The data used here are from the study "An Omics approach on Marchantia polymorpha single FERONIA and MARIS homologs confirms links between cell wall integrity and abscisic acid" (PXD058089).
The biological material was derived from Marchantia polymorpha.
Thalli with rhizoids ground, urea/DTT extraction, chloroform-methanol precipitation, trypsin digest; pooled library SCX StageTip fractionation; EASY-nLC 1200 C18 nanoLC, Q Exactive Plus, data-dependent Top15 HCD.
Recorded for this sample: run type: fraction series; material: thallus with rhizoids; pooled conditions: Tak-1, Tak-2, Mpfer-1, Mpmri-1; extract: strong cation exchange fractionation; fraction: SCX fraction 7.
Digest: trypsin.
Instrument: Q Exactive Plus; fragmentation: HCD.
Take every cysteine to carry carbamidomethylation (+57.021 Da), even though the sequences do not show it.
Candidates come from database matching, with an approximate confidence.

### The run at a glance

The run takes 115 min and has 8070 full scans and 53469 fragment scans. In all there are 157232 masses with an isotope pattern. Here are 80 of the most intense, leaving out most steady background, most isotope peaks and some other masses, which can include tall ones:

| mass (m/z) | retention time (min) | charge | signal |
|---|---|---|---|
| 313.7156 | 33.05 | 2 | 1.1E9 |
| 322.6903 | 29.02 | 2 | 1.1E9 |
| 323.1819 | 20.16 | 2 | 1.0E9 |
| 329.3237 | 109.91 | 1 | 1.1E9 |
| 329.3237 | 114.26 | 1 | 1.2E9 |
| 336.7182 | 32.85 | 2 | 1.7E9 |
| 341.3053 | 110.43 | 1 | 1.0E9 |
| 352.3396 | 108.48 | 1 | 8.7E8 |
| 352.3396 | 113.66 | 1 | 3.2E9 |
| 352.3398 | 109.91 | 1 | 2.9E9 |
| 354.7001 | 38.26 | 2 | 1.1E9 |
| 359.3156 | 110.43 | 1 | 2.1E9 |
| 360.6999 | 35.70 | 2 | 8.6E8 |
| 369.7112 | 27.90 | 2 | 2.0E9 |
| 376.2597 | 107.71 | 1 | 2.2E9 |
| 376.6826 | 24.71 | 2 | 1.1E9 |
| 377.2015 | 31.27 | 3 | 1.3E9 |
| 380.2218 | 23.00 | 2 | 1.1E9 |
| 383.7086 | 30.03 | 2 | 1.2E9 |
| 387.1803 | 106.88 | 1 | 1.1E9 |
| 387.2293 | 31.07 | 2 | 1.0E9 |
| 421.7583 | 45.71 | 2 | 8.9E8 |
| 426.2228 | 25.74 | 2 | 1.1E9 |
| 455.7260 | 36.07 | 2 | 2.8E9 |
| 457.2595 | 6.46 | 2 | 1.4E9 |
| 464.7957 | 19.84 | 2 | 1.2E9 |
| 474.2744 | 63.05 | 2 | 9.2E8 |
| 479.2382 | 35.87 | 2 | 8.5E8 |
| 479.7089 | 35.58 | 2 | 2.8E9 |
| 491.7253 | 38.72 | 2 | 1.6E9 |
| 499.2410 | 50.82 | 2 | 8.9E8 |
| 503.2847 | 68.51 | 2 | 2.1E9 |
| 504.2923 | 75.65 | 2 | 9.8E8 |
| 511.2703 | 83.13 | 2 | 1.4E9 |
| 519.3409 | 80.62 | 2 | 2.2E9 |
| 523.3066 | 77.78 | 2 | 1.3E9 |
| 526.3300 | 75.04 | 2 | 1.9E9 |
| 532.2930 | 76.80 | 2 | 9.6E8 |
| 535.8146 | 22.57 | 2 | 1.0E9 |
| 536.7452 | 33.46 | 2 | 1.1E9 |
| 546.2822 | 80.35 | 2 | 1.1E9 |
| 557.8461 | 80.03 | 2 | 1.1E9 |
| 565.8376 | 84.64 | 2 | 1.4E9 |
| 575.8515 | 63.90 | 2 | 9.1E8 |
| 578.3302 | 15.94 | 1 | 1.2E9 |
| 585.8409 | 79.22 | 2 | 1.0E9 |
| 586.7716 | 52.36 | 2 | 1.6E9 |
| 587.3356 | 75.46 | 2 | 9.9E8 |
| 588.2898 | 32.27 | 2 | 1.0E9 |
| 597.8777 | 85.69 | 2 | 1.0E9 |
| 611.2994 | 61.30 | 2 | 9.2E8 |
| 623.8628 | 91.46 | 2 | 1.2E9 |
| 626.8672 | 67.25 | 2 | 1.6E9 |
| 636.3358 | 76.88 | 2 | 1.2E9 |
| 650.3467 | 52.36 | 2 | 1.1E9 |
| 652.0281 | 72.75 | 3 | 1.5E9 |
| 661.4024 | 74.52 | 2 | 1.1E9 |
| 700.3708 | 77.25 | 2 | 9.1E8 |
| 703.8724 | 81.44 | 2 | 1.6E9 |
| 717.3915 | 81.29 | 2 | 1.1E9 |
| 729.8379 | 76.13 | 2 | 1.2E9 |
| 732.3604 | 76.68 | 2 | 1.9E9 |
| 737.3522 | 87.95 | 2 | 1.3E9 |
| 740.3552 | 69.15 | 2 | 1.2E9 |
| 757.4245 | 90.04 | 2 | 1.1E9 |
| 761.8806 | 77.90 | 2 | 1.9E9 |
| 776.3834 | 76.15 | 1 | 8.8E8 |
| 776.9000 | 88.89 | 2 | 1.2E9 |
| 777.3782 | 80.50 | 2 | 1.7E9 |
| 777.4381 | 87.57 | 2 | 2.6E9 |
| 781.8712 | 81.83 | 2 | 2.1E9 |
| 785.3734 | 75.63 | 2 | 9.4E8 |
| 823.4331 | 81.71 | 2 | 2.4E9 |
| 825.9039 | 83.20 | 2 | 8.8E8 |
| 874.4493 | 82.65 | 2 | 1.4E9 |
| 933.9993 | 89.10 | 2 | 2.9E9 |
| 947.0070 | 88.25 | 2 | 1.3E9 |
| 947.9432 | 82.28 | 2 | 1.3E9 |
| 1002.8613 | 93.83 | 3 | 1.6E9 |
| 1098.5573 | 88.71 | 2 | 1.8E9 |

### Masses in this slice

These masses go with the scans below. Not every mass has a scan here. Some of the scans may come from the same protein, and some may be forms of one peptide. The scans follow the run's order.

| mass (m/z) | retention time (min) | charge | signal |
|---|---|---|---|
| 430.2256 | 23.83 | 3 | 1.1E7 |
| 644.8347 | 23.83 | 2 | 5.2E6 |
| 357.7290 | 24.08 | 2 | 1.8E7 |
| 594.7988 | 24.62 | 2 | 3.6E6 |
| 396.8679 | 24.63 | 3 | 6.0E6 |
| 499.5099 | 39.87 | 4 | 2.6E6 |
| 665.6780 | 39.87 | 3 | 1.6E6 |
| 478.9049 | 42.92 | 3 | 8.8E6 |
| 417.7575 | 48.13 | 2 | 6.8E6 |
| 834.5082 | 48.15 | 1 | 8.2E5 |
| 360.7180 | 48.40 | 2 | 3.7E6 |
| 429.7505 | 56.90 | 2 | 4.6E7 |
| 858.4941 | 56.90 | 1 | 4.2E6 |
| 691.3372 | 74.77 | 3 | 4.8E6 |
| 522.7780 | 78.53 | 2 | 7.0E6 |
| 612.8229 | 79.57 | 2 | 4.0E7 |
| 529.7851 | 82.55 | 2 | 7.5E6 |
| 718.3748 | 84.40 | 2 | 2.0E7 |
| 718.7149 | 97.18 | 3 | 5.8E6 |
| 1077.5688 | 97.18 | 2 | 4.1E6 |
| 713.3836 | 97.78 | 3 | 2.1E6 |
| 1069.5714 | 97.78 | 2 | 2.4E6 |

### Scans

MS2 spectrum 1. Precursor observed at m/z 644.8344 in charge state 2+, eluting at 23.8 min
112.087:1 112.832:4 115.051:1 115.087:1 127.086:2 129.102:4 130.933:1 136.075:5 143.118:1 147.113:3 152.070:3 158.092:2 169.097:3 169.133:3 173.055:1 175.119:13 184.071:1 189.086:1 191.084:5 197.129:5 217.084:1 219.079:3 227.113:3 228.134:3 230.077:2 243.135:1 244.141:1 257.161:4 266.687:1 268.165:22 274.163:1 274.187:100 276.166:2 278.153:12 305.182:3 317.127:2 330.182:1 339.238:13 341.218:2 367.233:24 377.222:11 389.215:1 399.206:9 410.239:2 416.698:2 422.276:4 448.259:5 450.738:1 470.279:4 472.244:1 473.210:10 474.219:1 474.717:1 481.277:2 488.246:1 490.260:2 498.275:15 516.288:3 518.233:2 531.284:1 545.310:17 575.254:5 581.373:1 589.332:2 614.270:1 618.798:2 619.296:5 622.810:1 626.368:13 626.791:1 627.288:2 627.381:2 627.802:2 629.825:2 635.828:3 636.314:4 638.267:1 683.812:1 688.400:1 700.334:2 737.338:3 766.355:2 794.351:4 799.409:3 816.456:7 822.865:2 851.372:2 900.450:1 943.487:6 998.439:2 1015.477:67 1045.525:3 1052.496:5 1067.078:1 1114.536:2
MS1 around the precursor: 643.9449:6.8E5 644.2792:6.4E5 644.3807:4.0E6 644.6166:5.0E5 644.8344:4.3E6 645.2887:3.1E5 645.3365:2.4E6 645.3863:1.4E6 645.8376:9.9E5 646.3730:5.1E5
Putative peptide: SRNDQVVTDVR, 99%
Interpreted peaks: 112.087 is Imm-R-17, 158.092 is y1-17, 175.119 is y1, 227.113 is b2-17, 228.134 is int QV, 230.077 is int ND, 244.141 is b2, 257.161 is y2-17, 274.187 is y2, 330.182 is a3, 389.215 is y3, 472.244 is y4-18, 473.210 is b4, 490.260 is y4, 589.332 is y5, 635.828 is prec-18^2+, 636.314 is prec-17^2+, 688.400 is y6, 700.334 is b6, 799.409 is b7, 816.456 is y7, 900.450 is b8, 998.439 is b9-17, 1015.477 is b9, 1045.525 is y9, 1114.536 is b10

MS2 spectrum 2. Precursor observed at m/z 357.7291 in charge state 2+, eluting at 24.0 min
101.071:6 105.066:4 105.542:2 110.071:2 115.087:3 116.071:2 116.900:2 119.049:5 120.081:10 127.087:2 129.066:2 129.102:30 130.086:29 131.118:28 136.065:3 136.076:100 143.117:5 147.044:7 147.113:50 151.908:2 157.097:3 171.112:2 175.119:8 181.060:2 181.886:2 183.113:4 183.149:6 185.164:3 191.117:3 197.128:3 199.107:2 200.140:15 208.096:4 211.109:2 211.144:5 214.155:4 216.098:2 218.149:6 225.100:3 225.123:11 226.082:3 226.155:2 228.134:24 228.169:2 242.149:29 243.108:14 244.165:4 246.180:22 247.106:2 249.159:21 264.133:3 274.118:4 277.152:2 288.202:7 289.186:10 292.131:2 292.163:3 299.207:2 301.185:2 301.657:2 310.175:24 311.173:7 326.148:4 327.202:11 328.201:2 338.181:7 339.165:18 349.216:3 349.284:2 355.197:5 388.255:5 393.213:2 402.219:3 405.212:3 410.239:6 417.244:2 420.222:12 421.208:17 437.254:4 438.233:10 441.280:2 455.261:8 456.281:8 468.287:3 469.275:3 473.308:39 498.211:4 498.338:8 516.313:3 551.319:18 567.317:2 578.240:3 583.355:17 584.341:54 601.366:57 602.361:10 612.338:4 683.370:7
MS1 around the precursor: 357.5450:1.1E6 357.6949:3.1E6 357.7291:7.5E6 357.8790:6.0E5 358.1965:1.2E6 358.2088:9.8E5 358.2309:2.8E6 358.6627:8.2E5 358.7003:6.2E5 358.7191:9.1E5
Putative peptide: unidentified

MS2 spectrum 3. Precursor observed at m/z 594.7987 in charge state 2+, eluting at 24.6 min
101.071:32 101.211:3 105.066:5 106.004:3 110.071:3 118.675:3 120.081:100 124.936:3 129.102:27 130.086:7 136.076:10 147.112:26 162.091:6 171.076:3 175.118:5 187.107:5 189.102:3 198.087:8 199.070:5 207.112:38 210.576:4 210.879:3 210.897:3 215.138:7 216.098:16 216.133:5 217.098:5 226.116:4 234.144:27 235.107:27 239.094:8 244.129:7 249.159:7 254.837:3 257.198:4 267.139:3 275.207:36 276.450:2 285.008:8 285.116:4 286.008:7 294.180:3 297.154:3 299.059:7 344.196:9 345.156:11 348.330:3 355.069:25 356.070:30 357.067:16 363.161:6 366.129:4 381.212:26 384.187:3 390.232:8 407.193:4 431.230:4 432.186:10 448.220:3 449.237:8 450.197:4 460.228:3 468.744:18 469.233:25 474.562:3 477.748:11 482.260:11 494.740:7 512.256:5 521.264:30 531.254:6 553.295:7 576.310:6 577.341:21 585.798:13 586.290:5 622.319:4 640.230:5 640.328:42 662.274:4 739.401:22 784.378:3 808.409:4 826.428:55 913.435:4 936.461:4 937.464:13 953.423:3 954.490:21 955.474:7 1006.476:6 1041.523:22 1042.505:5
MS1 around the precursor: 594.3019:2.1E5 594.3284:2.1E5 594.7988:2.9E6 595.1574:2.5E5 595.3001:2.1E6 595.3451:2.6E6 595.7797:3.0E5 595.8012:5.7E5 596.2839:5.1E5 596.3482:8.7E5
Putative peptide: FSQSVSYDKK, 99%
Interpreted peaks: 101.071 is Imm-Q, 120.081 is Imm-F, 129.102 is y1-18, 130.086 is y1-17, 136.076 is Imm-Y, 147.112 is y1, 187.107 is int SV, 198.087 is int SQ-18, 207.112 is a2, 216.098 is int SQ, 216.133 is int DK-28, 217.098 is b2-18, 235.107 is b2, 244.129 is int DK, 257.198 is y2-18, 275.207 is y2, 345.156 is b3-18, 363.161 is b3, 366.129 is int SYD, 390.232 is y3, 407.193 is int YDK, 432.186 is b4-18, 450.197 is b4, 468.744 is y8-18^2+, 469.233 is y8-17^2+, 477.748 is y8^2+, 512.256 is y9-18^2+, 521.264 is y9^2+, 531.254 is b5-18, 553.295 is y4, 585.798 is prec-18^2+, 586.290 is prec-17^2+, 622.319 is y5-18, 640.328 is y5, 739.401 is y6, 808.409 is y7-18, 826.428 is y7, 936.461 is y8-18, 937.464 is y8-17, 954.490 is y8, 1041.523 is y9

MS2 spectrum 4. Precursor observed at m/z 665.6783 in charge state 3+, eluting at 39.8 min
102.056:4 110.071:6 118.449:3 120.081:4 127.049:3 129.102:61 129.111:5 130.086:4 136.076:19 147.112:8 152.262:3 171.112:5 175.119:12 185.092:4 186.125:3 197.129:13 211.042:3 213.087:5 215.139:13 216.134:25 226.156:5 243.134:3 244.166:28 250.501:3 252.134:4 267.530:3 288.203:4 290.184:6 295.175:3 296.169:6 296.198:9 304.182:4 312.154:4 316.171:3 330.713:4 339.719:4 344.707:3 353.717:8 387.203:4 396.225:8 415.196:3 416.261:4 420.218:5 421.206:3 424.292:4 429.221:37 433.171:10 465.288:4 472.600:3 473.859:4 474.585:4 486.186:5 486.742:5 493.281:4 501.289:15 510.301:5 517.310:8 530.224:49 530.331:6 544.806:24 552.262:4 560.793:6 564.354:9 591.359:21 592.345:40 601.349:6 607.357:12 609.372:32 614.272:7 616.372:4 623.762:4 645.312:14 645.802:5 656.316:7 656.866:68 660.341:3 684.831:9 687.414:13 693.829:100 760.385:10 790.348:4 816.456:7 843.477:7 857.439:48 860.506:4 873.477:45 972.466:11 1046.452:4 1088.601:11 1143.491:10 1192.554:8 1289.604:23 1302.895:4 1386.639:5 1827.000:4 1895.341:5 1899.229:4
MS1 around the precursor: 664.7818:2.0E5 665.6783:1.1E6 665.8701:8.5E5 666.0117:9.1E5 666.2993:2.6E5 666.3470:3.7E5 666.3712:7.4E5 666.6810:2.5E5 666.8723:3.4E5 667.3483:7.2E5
Putative peptide: QGKPVVPPGYDPDDASKPK, 99%
Interpreted peaks: 129.102 is y1-18, 130.086 is y1-17, 136.076 is Imm-Y, 147.112 is y1, 185.092 is int DP-28, 186.125 is int GK, 197.129 is int PV, 213.087 is int DP, 216.134 is int SK, 226.156 is y2-18, 244.166 is y2, 252.134 is int PPG, 296.169 is b3-18, 296.198 is int PVV, 344.707 is b7-18^2+, 353.717 is b7^2+, 415.196 is int PPGY, 420.218 is y8-18^2+, 424.292 is int KPVV, 429.221 is y8^2+, 433.171 is int PGYD, 486.186 is int PDDAS, 486.742 is y9^2+, 493.281 is b5-17, 510.301 is b5, 530.224 is int PPGYD, 530.331 is y5, 560.793 is b11-18^2+, 591.359 is b6-18, 592.345 is b6-17, 609.372 is b6, 645.312 is y12^2+, 684.831 is y13-18^2+, 693.829 is y13^2+, 760.385 is y7, 843.477 is b9-17, 857.439 is y8, 860.506 is b9, 972.466 is y9, 1192.554 is y11, 1289.604 is y12, 1386.639 is y13
Probably co-isolated: ELSKGEAVTAGLR, charge 2, m/z 665.87; its peaks: 175.119 is y1, 243.134 is b2, 288.203 is y2, 416.261 is y4, 517.310 is y5, 687.414 is y7, 816.456 is y8, 873.477 is y9, 1088.601 is y11

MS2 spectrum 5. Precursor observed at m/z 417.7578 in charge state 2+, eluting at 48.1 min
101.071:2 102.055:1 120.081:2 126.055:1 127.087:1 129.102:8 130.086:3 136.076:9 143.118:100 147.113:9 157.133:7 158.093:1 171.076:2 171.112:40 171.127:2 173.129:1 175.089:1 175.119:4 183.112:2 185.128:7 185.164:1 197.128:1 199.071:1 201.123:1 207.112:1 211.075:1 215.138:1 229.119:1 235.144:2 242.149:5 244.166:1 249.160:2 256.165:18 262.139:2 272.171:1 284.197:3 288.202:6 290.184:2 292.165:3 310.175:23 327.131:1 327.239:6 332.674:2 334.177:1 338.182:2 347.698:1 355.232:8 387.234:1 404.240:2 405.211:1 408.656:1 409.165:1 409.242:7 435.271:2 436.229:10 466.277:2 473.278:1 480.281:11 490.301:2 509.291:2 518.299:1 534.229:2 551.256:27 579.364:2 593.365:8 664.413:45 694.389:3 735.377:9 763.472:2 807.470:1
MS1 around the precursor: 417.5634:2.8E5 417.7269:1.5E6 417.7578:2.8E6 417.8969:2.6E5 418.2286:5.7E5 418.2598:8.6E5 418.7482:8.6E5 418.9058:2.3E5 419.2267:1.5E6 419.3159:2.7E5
Putative peptide: AVALAVYK, 99%
Interpreted peaks: 129.102 is y1-18, 130.086 is y1-17, 136.076 is Imm-Y, 143.118 is a2, 147.113 is y1, 157.133 is int AL-28, 171.112 is b2, 185.128 is int AL, 242.149 is b3, 256.165 is int ALA, 284.197 is int VAL, 292.165 is y2-18, 310.175 is y2, 327.239 is a4, 334.177 is int AVY, 355.232 is b4, 409.242 is y3, 480.281 is y4, 593.365 is y5, 763.472 is y7

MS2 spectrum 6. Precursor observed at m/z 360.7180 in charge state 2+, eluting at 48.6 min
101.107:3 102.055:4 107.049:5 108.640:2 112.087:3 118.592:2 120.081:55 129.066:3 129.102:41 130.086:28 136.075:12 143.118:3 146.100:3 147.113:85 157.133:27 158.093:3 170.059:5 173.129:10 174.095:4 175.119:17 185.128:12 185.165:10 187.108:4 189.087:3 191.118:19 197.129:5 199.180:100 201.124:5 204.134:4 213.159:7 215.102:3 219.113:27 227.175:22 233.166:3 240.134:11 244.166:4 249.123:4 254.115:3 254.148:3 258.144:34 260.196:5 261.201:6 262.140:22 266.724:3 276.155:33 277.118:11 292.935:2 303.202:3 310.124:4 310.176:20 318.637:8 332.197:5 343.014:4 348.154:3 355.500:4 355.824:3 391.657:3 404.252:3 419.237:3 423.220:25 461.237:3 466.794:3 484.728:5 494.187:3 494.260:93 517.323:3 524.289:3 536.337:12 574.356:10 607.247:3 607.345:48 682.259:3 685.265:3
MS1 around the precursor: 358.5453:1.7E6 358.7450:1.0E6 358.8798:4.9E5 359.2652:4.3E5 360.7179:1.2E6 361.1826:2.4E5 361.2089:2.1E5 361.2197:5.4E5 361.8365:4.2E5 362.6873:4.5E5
Putative peptide: none found

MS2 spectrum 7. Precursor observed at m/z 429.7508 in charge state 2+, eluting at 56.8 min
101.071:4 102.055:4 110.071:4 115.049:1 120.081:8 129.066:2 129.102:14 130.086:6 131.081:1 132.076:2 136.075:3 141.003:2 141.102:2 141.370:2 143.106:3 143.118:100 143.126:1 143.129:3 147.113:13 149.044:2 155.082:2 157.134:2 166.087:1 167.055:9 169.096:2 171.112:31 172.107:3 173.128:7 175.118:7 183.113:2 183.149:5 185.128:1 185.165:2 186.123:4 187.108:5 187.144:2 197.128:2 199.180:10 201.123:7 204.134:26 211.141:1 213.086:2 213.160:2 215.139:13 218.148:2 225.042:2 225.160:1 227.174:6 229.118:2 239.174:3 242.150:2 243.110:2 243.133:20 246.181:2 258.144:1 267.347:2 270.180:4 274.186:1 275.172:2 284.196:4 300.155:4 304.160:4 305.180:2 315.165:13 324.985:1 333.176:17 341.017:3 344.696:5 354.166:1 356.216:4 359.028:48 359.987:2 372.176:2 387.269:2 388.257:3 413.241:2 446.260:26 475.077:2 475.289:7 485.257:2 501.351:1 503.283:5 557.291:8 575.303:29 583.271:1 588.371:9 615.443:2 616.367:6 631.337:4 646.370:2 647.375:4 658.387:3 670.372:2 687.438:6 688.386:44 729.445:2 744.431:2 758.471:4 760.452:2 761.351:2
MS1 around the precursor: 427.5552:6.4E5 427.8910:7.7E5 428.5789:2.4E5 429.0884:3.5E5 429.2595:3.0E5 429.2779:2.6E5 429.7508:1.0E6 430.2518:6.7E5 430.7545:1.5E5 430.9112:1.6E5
Putative peptide: GLLEIEGK, 99%
Interpreted peaks: 102.055 is Imm-E, 129.102 is y1-18, 130.086 is y1-17, 143.118 is a2, 147.113 is y1, 171.112 is b2, 186.123 is y2-18, 187.108 is y2-17, 199.180 is int LL-28, 204.134 is y2, 215.139 is int LE-28, 227.174 is int LL, 243.133 is int LE, 284.196 is b3, 300.155 is int IEG, 315.165 is y3-18, 333.176 is y3, 344.696 is y6^2+, 354.166 is int EIE-18, 356.216 is int LLE, 372.176 is int EIE, 413.241 is b4, 446.260 is y4, 485.257 is int LEIE, 557.291 is y5-18, 575.303 is y5, 670.372 is y6-18, 688.386 is y6

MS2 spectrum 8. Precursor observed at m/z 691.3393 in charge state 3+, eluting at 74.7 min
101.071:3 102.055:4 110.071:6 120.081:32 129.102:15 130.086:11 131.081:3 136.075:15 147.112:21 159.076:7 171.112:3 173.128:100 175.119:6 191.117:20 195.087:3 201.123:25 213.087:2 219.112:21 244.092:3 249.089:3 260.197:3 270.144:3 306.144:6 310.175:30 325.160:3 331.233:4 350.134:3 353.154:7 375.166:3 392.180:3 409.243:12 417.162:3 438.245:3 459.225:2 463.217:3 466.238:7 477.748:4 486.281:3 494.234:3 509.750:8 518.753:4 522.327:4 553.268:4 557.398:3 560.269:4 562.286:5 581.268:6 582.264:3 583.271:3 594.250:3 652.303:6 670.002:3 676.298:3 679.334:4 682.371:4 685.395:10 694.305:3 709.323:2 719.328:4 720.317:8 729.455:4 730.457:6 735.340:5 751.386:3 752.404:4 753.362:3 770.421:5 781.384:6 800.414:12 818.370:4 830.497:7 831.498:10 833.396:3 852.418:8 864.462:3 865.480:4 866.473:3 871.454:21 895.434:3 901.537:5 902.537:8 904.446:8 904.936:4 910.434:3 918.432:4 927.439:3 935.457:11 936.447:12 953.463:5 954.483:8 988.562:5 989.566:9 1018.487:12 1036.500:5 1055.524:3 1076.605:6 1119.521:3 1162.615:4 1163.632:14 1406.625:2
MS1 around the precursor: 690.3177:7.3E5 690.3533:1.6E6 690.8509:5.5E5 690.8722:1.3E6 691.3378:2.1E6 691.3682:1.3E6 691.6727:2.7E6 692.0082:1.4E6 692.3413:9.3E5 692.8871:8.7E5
Putative peptide: SLSAGHLDATTM[Oxidation]ADYLVYK, 99%
Interpreted peaks: 110.071 is Imm-H, 129.102 is y1-18, 130.086 is y1-17, 131.081 is int SA-28, 136.075 is Imm-Y, 147.112 is y1, 159.076 is int SA, 173.128 is a2, 195.087 is int GH, 201.123 is b2, 249.089 is int TM[Oxidation], 270.144 is b3-18, 310.175 is y2, 350.134 is int TTM[Oxidation], 353.154 is int SAGH, 392.180 is int DYL, 409.243 is y3, 463.217 is int ADYL, 477.748 is y8-64^2+, 509.750 is y8^2+, 518.753 is b11-18^2+, 522.327 is y4, 553.268 is b6, 560.269 is y9^2+, 670.002 is prec-64^3+, 685.395 is y5, 694.305 is b14^2+, 781.384 is b8, 800.414 is y6, 852.418 is b9, 871.454 is y7, 904.446 is y17-64^2+, 927.439 is y17-18^2+, 935.457 is b10-18, 936.447 is y17^2+, 953.463 is b10, 954.483 is y8-64, 1018.487 is y8, 1036.500 is b11-18, 1119.521 is y9, 1406.625 is y12

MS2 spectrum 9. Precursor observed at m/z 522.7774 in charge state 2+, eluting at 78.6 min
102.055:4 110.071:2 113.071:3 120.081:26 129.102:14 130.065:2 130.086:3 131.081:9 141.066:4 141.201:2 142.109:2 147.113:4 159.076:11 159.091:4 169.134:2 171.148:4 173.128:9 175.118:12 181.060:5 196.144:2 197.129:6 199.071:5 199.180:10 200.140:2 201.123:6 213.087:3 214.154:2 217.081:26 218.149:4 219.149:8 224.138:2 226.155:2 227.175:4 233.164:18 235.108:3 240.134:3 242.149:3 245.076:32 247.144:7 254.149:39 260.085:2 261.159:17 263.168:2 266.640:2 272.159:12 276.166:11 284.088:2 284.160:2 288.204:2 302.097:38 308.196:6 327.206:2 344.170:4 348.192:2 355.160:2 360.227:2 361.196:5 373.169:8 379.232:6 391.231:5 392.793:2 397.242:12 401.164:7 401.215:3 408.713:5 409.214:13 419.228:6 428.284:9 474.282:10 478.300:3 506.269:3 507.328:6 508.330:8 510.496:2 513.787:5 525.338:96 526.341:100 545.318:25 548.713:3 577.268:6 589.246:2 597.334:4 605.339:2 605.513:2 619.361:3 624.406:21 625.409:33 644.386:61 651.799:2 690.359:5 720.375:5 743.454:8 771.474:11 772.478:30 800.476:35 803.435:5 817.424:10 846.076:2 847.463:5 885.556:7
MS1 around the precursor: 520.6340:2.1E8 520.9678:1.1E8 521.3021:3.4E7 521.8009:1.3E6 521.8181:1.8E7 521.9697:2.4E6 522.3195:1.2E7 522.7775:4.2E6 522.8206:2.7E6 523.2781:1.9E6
Putative peptide: DEGVVALWR, 99%
Interpreted peaks: 102.055 is Imm-E, 159.091 is Imm-W, 175.118 is y1, 217.081 is a2, 245.076 is b2, 284.088 is b3-18, 302.097 is b3, 344.170 is y2-17, 361.196 is y2, 373.169 is a4, 401.164 is b4, 474.282 is y3, 545.318 is y4, 644.386 is y5, 743.454 is y6, 800.476 is y7
Probably co-isolated: ASLFVPPLAK, charge 2, m/z 521.82; its peaks: 147.113 is y1, 159.076 is b2, 218.149 is y2, 272.159 is b3, 419.228 is b4, 428.284 is y4, 525.338 is y5, 624.406 is y6, 771.474 is y7

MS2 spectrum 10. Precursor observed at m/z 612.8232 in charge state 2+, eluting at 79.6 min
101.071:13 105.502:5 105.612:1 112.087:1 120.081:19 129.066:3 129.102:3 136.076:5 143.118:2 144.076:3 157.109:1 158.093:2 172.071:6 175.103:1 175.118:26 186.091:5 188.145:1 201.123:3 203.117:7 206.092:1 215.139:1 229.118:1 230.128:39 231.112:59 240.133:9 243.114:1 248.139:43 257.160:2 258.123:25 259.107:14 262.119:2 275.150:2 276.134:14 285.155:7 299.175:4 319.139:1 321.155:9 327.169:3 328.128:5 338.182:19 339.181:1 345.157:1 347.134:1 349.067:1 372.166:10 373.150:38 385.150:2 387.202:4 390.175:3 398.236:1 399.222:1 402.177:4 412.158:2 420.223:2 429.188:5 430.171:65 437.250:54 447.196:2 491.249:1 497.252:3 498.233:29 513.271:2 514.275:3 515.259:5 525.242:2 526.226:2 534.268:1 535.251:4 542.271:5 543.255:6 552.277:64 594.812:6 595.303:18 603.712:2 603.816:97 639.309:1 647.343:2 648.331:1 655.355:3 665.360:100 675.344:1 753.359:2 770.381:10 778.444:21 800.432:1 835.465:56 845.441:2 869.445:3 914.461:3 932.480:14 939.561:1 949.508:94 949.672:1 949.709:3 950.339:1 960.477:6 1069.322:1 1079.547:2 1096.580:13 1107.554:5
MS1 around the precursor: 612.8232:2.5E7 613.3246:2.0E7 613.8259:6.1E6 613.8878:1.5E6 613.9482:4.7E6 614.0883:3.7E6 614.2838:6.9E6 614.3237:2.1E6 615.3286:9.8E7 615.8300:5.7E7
Putative peptide: QFNGLLDVYR, 99%
Interpreted peaks: 101.071 is a1, 112.087 is Imm-R-17, 120.081 is Imm-F, 136.076 is Imm-Y, 144.076 is int NG-28, 157.109 is y1-18, 158.093 is y1-17, 172.071 is int NG, 175.118 is y1, 201.123 is int LD-28, 229.118 is int LD, 248.139 is a2, 258.123 is b2-18, 259.107 is b2-17, 262.119 is int FN, 276.134 is b2, 285.155 is int NGL, 319.139 is int FNG, 321.155 is y2-17, 338.182 is y2, 372.166 is b3-18, 373.150 is b3-17, 390.175 is b3, 398.236 is int NGLL, 399.222 is int GLLD, 420.223 is y3-17, 429.188 is b4-18, 430.171 is b4-17, 437.250 is y3, 447.196 is b4, 491.249 is int LDVY, 534.268 is y4-18, 535.251 is y4-17, 542.271 is b5-18, 543.255 is b5-17, 552.277 is y4, 603.816 is prec-18^2+, 647.343 is y5-18, 648.331 is y5-17, 655.355 is b6-18, 665.360 is y5, 770.381 is b7-18, 778.444 is y6, 835.465 is y7, 869.445 is b8-18, 932.480 is y8-17, 949.508 is y8, 1079.547 is y9-17, 1096.580 is y9

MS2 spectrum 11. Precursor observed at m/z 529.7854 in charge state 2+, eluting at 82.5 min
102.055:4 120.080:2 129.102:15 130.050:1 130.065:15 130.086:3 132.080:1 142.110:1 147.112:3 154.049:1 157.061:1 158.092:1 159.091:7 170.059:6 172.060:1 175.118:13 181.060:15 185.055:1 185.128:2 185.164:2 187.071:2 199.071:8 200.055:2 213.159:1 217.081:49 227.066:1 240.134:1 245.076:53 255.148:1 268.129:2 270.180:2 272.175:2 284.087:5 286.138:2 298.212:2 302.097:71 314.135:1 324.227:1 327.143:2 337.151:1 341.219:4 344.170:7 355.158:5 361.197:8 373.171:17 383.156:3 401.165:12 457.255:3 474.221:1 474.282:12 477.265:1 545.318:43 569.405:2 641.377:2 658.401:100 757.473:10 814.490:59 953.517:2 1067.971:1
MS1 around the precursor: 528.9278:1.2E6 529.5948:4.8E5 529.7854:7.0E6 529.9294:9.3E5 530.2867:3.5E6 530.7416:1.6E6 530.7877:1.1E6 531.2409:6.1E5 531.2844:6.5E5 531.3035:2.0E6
Putative peptide: DEGVIALWR, 99%
Interpreted peaks: 102.055 is Imm-E, 158.092 is y1-17, 159.091 is Imm-W, 175.118 is y1, 185.128 is int IA, 185.164 is int VI-28, 187.071 is int EG, 213.159 is int VI, 217.081 is a2, 227.066 is b2-18, 245.076 is b2, 268.129 is int EGV-18, 270.180 is int GVI, 284.087 is b3-18, 286.138 is int EGV, 298.212 is int IAL, 302.097 is b3, 341.219 is int GVIA, 344.170 is y2-17, 361.197 is y2, 373.171 is a4, 383.156 is b4-18, 401.165 is b4, 457.255 is y3-17, 474.282 is y3, 545.318 is y4, 641.377 is y5-17, 658.401 is y5, 757.473 is y6, 814.490 is y7

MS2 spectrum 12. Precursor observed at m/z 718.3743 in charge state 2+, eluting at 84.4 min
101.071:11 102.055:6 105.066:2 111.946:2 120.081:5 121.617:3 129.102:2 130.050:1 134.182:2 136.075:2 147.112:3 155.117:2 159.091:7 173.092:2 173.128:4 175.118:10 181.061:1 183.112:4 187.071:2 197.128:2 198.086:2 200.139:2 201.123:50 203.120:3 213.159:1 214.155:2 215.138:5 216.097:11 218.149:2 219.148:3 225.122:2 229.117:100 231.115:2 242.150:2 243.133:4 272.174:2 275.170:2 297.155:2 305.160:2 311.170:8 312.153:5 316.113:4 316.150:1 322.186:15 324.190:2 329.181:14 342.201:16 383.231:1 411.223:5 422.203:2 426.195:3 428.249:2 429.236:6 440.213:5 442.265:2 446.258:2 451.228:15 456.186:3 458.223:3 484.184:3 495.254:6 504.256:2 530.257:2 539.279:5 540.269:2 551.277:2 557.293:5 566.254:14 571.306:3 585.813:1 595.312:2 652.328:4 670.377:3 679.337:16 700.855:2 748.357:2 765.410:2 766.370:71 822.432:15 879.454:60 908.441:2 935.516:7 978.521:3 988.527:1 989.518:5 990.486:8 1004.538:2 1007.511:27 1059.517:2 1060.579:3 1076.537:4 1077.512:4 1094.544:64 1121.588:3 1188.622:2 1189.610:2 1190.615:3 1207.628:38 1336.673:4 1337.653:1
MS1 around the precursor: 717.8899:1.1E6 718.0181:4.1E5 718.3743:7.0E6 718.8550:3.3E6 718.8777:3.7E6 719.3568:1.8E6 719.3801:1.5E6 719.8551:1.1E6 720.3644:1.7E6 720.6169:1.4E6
Putative peptide: VELSQLSLDEFR, 99%
Interpreted peaks: 101.071 is Imm-Q, 102.055 is Imm-E, 120.081 is Imm-F, 175.118 is y1, 198.086 is int SQ-18, 201.123 is a2, 214.155 is int QL-28, 215.138 is int EL-28, 216.097 is int SQ, 225.122 is int EL-18, 229.117 is b2, 242.150 is int QL, 243.133 is int EL, 305.160 is y2-17, 311.170 is int LSQ-18, 316.150 is int SLD, 322.186 is y2, 324.190 is b3-18, 329.181 is int LSQ, 342.201 is b3, 411.223 is b4-18, 429.236 is b4, 442.265 is int LSQL, 451.228 is y3, 458.223 is int ELSQ, 495.254 is y8-18^2+, 504.256 is y8^2+, 539.279 is b5-18, 540.269 is b5-17, 557.293 is b5, 566.254 is y4, 595.312 is y10-18^2+, 670.377 is b6, 679.337 is y5, 748.357 is y6-18, 766.370 is y6, 879.454 is y7, 990.486 is y8-17, 1007.511 is y8, 1076.537 is y9-18, 1077.512 is y9-17, 1094.544 is y9, 1189.610 is y10-18, 1190.615 is y10-18 M+1, 1207.628 is y10, 1336.673 is y11
Probably co-isolated: EGEWLGLTFEQK, charge 2, m/z 718.85; its peaks: 147.112 is y1, 187.071 is b2, 275.170 is y2, 316.113 is b3, 551.277 is y4, 652.328 is y5, 765.410 is y6, 822.432 is y7, 935.516 is y8, 1121.588 is y9

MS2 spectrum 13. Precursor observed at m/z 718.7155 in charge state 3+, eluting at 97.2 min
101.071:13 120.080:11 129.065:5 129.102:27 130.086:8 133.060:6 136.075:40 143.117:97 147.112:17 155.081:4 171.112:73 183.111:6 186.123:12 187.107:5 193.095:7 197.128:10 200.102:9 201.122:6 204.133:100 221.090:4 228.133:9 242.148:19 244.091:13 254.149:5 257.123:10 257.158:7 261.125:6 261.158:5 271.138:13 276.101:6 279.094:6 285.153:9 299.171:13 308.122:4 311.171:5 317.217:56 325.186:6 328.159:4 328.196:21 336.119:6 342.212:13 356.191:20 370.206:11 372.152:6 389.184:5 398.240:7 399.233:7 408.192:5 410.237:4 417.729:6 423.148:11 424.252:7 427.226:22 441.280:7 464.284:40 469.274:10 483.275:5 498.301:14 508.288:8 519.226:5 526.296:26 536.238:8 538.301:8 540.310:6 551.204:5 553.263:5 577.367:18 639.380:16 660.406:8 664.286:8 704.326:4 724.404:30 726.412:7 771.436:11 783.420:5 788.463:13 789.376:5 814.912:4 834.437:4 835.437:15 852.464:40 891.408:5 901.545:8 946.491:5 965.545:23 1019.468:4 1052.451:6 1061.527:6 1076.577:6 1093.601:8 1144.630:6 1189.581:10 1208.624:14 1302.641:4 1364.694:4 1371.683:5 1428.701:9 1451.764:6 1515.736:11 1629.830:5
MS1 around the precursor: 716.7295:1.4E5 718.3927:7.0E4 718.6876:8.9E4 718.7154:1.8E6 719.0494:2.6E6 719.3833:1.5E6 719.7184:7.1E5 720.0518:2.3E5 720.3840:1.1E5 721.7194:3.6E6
Putative peptide: AVAGAGVLSGYDQLQM[Oxidation]LFLGK, 99%
Interpreted peaks: 101.071 is Imm-Q, 120.080 is Imm-F, 129.065 is int AG, 129.102 is y1-18, 130.086 is y1-17, 136.075 is Imm-Y, 143.117 is a2, 147.112 is y1, 171.112 is b2, 183.111 is int LS-18, 186.123 is y2-18, 187.107 is y2-17, 193.095 is int GY-28, 200.102 is int AGA, 201.122 is int LS, 204.133 is y2, 221.090 is int GY, 228.133 is int VAG, 242.148 is b3, 244.091 is int DQ, 257.123 is int AGAG, 261.125 is int M[Oxidation]L, 261.158 is int LF, 276.101 is int QM[Oxidation], 279.094 is int YD, 285.153 is int GAGV, 299.171 is b4, 308.122 is int SGY, 317.217 is y3, 336.119 is int GYD, 342.212 is a5, 370.206 is b5, 389.184 is int LQM[Oxidation], 399.233 is a6, 408.192 is int M[Oxidation]LF, 423.148 is int SGYD, 427.226 is b6, 464.284 is y4, 483.275 is y8^2+, 498.301 is a7, 508.288 is b7-18, 526.296 is b7, 577.367 is y5, 639.380 is b8, 660.406 is y6-64, 724.404 is y6, 726.412 is b9, 783.420 is b10, 788.463 is y7-64, 814.912 is y14^2+, 835.437 is y7-17, 852.464 is y7, 901.545 is y8-64, 946.491 is b11, 965.545 is y8, 1061.527 is b12, 1076.577 is y9-17, 1093.601 is y9, 1144.630 is y10-64, 1189.581 is b13, 1208.624 is y10, 1371.683 is y11, 1428.701 is y12, 1515.736 is y13

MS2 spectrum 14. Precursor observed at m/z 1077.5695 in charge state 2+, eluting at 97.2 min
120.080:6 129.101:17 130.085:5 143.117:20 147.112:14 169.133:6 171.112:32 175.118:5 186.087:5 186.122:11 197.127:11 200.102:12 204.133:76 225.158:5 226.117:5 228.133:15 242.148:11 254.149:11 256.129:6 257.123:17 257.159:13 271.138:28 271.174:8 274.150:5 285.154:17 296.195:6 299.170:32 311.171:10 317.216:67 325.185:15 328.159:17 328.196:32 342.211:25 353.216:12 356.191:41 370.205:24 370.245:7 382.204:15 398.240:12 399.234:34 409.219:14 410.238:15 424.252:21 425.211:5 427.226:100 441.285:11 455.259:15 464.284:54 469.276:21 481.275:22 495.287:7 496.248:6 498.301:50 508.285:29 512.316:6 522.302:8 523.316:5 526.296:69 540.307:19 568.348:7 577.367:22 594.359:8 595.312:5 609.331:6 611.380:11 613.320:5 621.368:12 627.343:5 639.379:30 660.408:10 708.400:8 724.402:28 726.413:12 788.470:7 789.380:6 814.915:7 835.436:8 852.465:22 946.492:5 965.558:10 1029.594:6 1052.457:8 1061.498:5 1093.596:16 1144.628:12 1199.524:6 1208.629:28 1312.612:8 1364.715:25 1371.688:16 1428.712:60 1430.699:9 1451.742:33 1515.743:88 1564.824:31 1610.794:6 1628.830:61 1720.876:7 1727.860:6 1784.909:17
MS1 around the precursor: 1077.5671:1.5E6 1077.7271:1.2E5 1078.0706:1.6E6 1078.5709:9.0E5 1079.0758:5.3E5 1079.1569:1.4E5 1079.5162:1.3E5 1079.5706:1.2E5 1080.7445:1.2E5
The same neutral mass as scan 13, at another charge and at about the same time. The peaks in common include that scan's y6, y7, y9, y10, y11, y12, y13 and y14^2+.
Putative peptide: AVAGAGVLSGYDQLQM[Oxidation]LFLGK, 99%
Interpreted peaks: 120.080 is Imm-F, 129.101 is y1-18, 130.085 is y1-17, 143.117 is a2, 147.112 is y1, 171.112 is b2, 186.087 is int GAG, 186.122 is y2-18, 200.102 is int AGA, 204.133 is y2, 228.133 is int VAG, 242.148 is b3, 257.123 is int AGAG, 271.174 is a4, 285.154 is int GAGV, 299.170 is b4, 317.216 is y3, 342.211 is a5, 370.205 is b5, 399.234 is a6, 409.219 is b6-18, 427.226 is b6, 464.284 is y4, 498.301 is a7, 508.285 is b7-18, 526.296 is b7, 577.367 is y5, 611.380 is a8, 621.368 is b8-18, 639.379 is b8, 660.408 is y6-64, 708.400 is b9-18, 724.402 is y6, 726.413 is b9, 814.915 is y14^2+, 835.436 is y7-17, 852.465 is y7, 946.492 is b11, 1093.596 is y9, 1144.628 is y10-64, 1208.629 is y10, 1364.715 is y12-64, 1371.688 is y11, 1428.712 is y12, 1451.742 is y13-64, 1515.743 is y13, 1564.824 is y14-64, 1628.830 is y14, 1784.909 is y16

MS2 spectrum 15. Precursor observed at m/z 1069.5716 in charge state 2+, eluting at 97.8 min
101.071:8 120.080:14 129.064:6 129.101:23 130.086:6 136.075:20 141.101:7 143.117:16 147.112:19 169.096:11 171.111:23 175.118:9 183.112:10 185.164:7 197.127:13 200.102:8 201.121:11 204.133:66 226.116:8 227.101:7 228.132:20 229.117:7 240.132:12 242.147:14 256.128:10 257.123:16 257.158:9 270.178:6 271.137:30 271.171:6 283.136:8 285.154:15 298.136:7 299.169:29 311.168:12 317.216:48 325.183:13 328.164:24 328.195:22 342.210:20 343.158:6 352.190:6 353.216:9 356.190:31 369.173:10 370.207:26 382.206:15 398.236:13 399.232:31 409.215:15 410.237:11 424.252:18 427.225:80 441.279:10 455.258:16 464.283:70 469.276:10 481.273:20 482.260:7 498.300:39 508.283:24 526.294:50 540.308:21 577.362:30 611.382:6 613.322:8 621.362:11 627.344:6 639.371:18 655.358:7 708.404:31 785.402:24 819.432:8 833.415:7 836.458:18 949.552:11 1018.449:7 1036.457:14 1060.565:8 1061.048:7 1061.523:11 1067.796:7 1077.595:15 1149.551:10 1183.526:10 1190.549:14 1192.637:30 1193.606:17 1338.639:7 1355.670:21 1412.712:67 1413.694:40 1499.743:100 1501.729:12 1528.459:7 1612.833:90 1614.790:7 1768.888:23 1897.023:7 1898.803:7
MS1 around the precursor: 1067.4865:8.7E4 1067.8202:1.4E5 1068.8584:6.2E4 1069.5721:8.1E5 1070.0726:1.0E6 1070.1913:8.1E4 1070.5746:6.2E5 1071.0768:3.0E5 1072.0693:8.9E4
Against scan 14, the neutral mass is about 16.00 Da lighter. The peaks in common include scan 14's b6, b7, b8, y1, y2, y3, y4 and y5. Moved by the same mass: that scan's y6 to 708.404, y7 to 836.458, y9 to 1077.595, y10 to 1192.637, y11 to 1355.670.
Putative peptide: AVAGAGVLSGYDQLQMLFLGK, 99%
Interpreted peaks: 101.071 is Imm-Q, 120.080 is Imm-F, 129.064 is int AG, 129.101 is y1-18, 130.086 is y1-17, 136.075 is Imm-Y, 143.117 is a2, 147.112 is y1, 171.111 is b2, 183.112 is int LS-18, 200.102 is int AGA, 201.121 is int LS, 204.133 is y2, 228.132 is int VAG, 242.147 is b3, 257.123 is int AGAG, 270.178 is int GVL, 285.154 is int GAGV, 299.169 is b4, 317.216 is y3, 342.210 is a5, 352.190 is b5-18, 370.207 is b5, 399.232 is a6, 409.215 is b6-18, 427.225 is b6, 464.283 is y4, 498.300 is a7, 508.283 is b7-18, 526.294 is b7, 577.362 is y5, 611.382 is a8, 621.362 is b8-18, 639.371 is b8, 708.404 is y6, 819.432 is y7-17, 836.458 is y7, 949.552 is y8, 1060.565 is prec-18^2+, 1061.048 is prec-17^2+, 1061.523 is b12, 1077.595 is y9, 1192.637 is y10, 1338.639 is y11-17, 1355.670 is y11, 1412.712 is y12, 1413.694 is b15-17, 1499.743 is y13, 1612.833 is y14, 1768.888 is y16

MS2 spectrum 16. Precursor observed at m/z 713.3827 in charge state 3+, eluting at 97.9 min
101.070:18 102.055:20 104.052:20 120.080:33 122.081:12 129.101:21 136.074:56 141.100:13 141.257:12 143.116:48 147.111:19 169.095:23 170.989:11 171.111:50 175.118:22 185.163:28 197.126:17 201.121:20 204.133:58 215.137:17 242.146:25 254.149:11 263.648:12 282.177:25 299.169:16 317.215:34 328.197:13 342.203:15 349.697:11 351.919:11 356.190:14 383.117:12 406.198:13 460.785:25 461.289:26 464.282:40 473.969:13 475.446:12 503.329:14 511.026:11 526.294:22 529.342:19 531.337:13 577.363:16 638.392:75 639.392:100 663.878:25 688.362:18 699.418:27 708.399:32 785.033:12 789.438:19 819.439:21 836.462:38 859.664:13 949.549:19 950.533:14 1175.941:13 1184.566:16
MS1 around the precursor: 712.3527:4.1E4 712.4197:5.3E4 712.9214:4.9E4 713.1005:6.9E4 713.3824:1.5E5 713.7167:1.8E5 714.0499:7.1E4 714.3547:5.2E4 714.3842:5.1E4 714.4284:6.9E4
Same neutral mass as scan 15, at another charge and at about the same time. Shared peaks include that scan's y1, y2, y3, y4, y5, y6, y7 and y8.
Putative peptide: AVAGAGVLSGYDQLQMLFLGK, 99%
Interpreted peaks: 101.070 is Imm-Q, 104.052 is Imm-M, 120.080 is Imm-F, 129.101 is y1-18, 136.074 is Imm-Y, 143.116 is a2, 147.111 is y1, 171.111 is b2, 201.121 is int LS, 204.133 is y2, 242.146 is b3, 299.169 is b4, 317.215 is y3, 464.282 is y4, 526.294 is b7, 577.363 is y5, 708.399 is y6, 819.439 is y7-17, 836.462 is y7, 949.549 is y8

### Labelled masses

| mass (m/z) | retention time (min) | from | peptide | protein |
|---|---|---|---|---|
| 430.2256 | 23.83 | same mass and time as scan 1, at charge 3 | SRNDQVVTDVR | argininosuccinate lyase (A0A176VFI1) |
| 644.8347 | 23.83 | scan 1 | SRNDQVVTDVR | argininosuccinate lyase (A0A176VFI1) |
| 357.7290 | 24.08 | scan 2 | unassigned | - |
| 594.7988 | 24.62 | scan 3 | FSQSVSYDKK | argininosuccinate lyase (A0A176VFI1) |
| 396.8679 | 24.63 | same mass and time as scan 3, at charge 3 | FSQSVSYDKK | argininosuccinate lyase (A0A176VFI1) |
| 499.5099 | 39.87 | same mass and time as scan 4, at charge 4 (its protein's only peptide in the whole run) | QGKPVVPPGYDPDDASKPK | WIBG Mago-binding domain-containing protein (A0A176WPH3) (rests on one peptide) |
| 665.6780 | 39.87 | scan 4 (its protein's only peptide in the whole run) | QGKPVVPPGYDPDDASKPK | WIBG Mago-binding domain-containing protein (A0A176WPH3) (rests on one peptide) |
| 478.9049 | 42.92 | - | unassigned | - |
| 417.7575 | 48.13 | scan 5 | AVALAVYK | argininosuccinate lyase (A0A176VFI1) |
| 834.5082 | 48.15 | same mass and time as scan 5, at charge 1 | AVALAVYK | argininosuccinate lyase (A0A176VFI1) |
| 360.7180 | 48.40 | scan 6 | unassigned | - |
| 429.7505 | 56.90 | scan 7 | GLLEIEGK | argininosuccinate lyase (A0A176VFI1) |
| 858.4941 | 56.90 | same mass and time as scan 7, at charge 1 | GLLEIEGK | argininosuccinate lyase (A0A176VFI1) |
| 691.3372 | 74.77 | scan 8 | SLSAGHLDATTM[Oxidation]ADYLVYK | argininosuccinate lyase (A0A176VFI1) |
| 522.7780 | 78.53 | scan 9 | DEGVVALWR | a variant or close relative of ADP/ATP translocase (A0AAF6BJ23) |
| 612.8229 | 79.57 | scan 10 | QFNGLLDVYR | ADP/ATP translocase (A0AAF6BJ23) |
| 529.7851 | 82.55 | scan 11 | DEGVIALWR | ADP/ATP translocase (A0AAF6BJ23) |
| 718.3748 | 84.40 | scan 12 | VELSQLSLDEFR | argininosuccinate lyase (A0A176VFI1) |
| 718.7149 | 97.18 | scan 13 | AVAGAGVLSGYDQLQM[Oxidation]LFLGK | ADP/ATP translocase (A0AAF6BJ23) |
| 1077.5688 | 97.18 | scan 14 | AVAGAGVLSGYDQLQM[Oxidation]LFLGK | ADP/ATP translocase (A0AAF6BJ23) |
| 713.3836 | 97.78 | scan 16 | AVAGAGVLSGYDQLQMLFLGK | ADP/ATP translocase (A0AAF6BJ23) |
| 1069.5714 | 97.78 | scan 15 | AVAGAGVLSGYDQLQMLFLGK | ADP/ATP translocase (A0AAF6BJ23) |

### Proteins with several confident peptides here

- Scans 1, 3, 5, 7, 8 and 12: 6 peptides of argininosuccinate lyase (AXG93_1923s1120, A0A176VFI1). These scans cover residues 84-93, 126-133, 172-182, 423-441, 455-462 and 464-475 of its 530 residues.
- Scans 9, 10, 11, 13, 14, 15 and 16: 4 peptides of ADP/ATP translocase (Mp_5g16740, A0AAF6BJ23) or of its close relatives.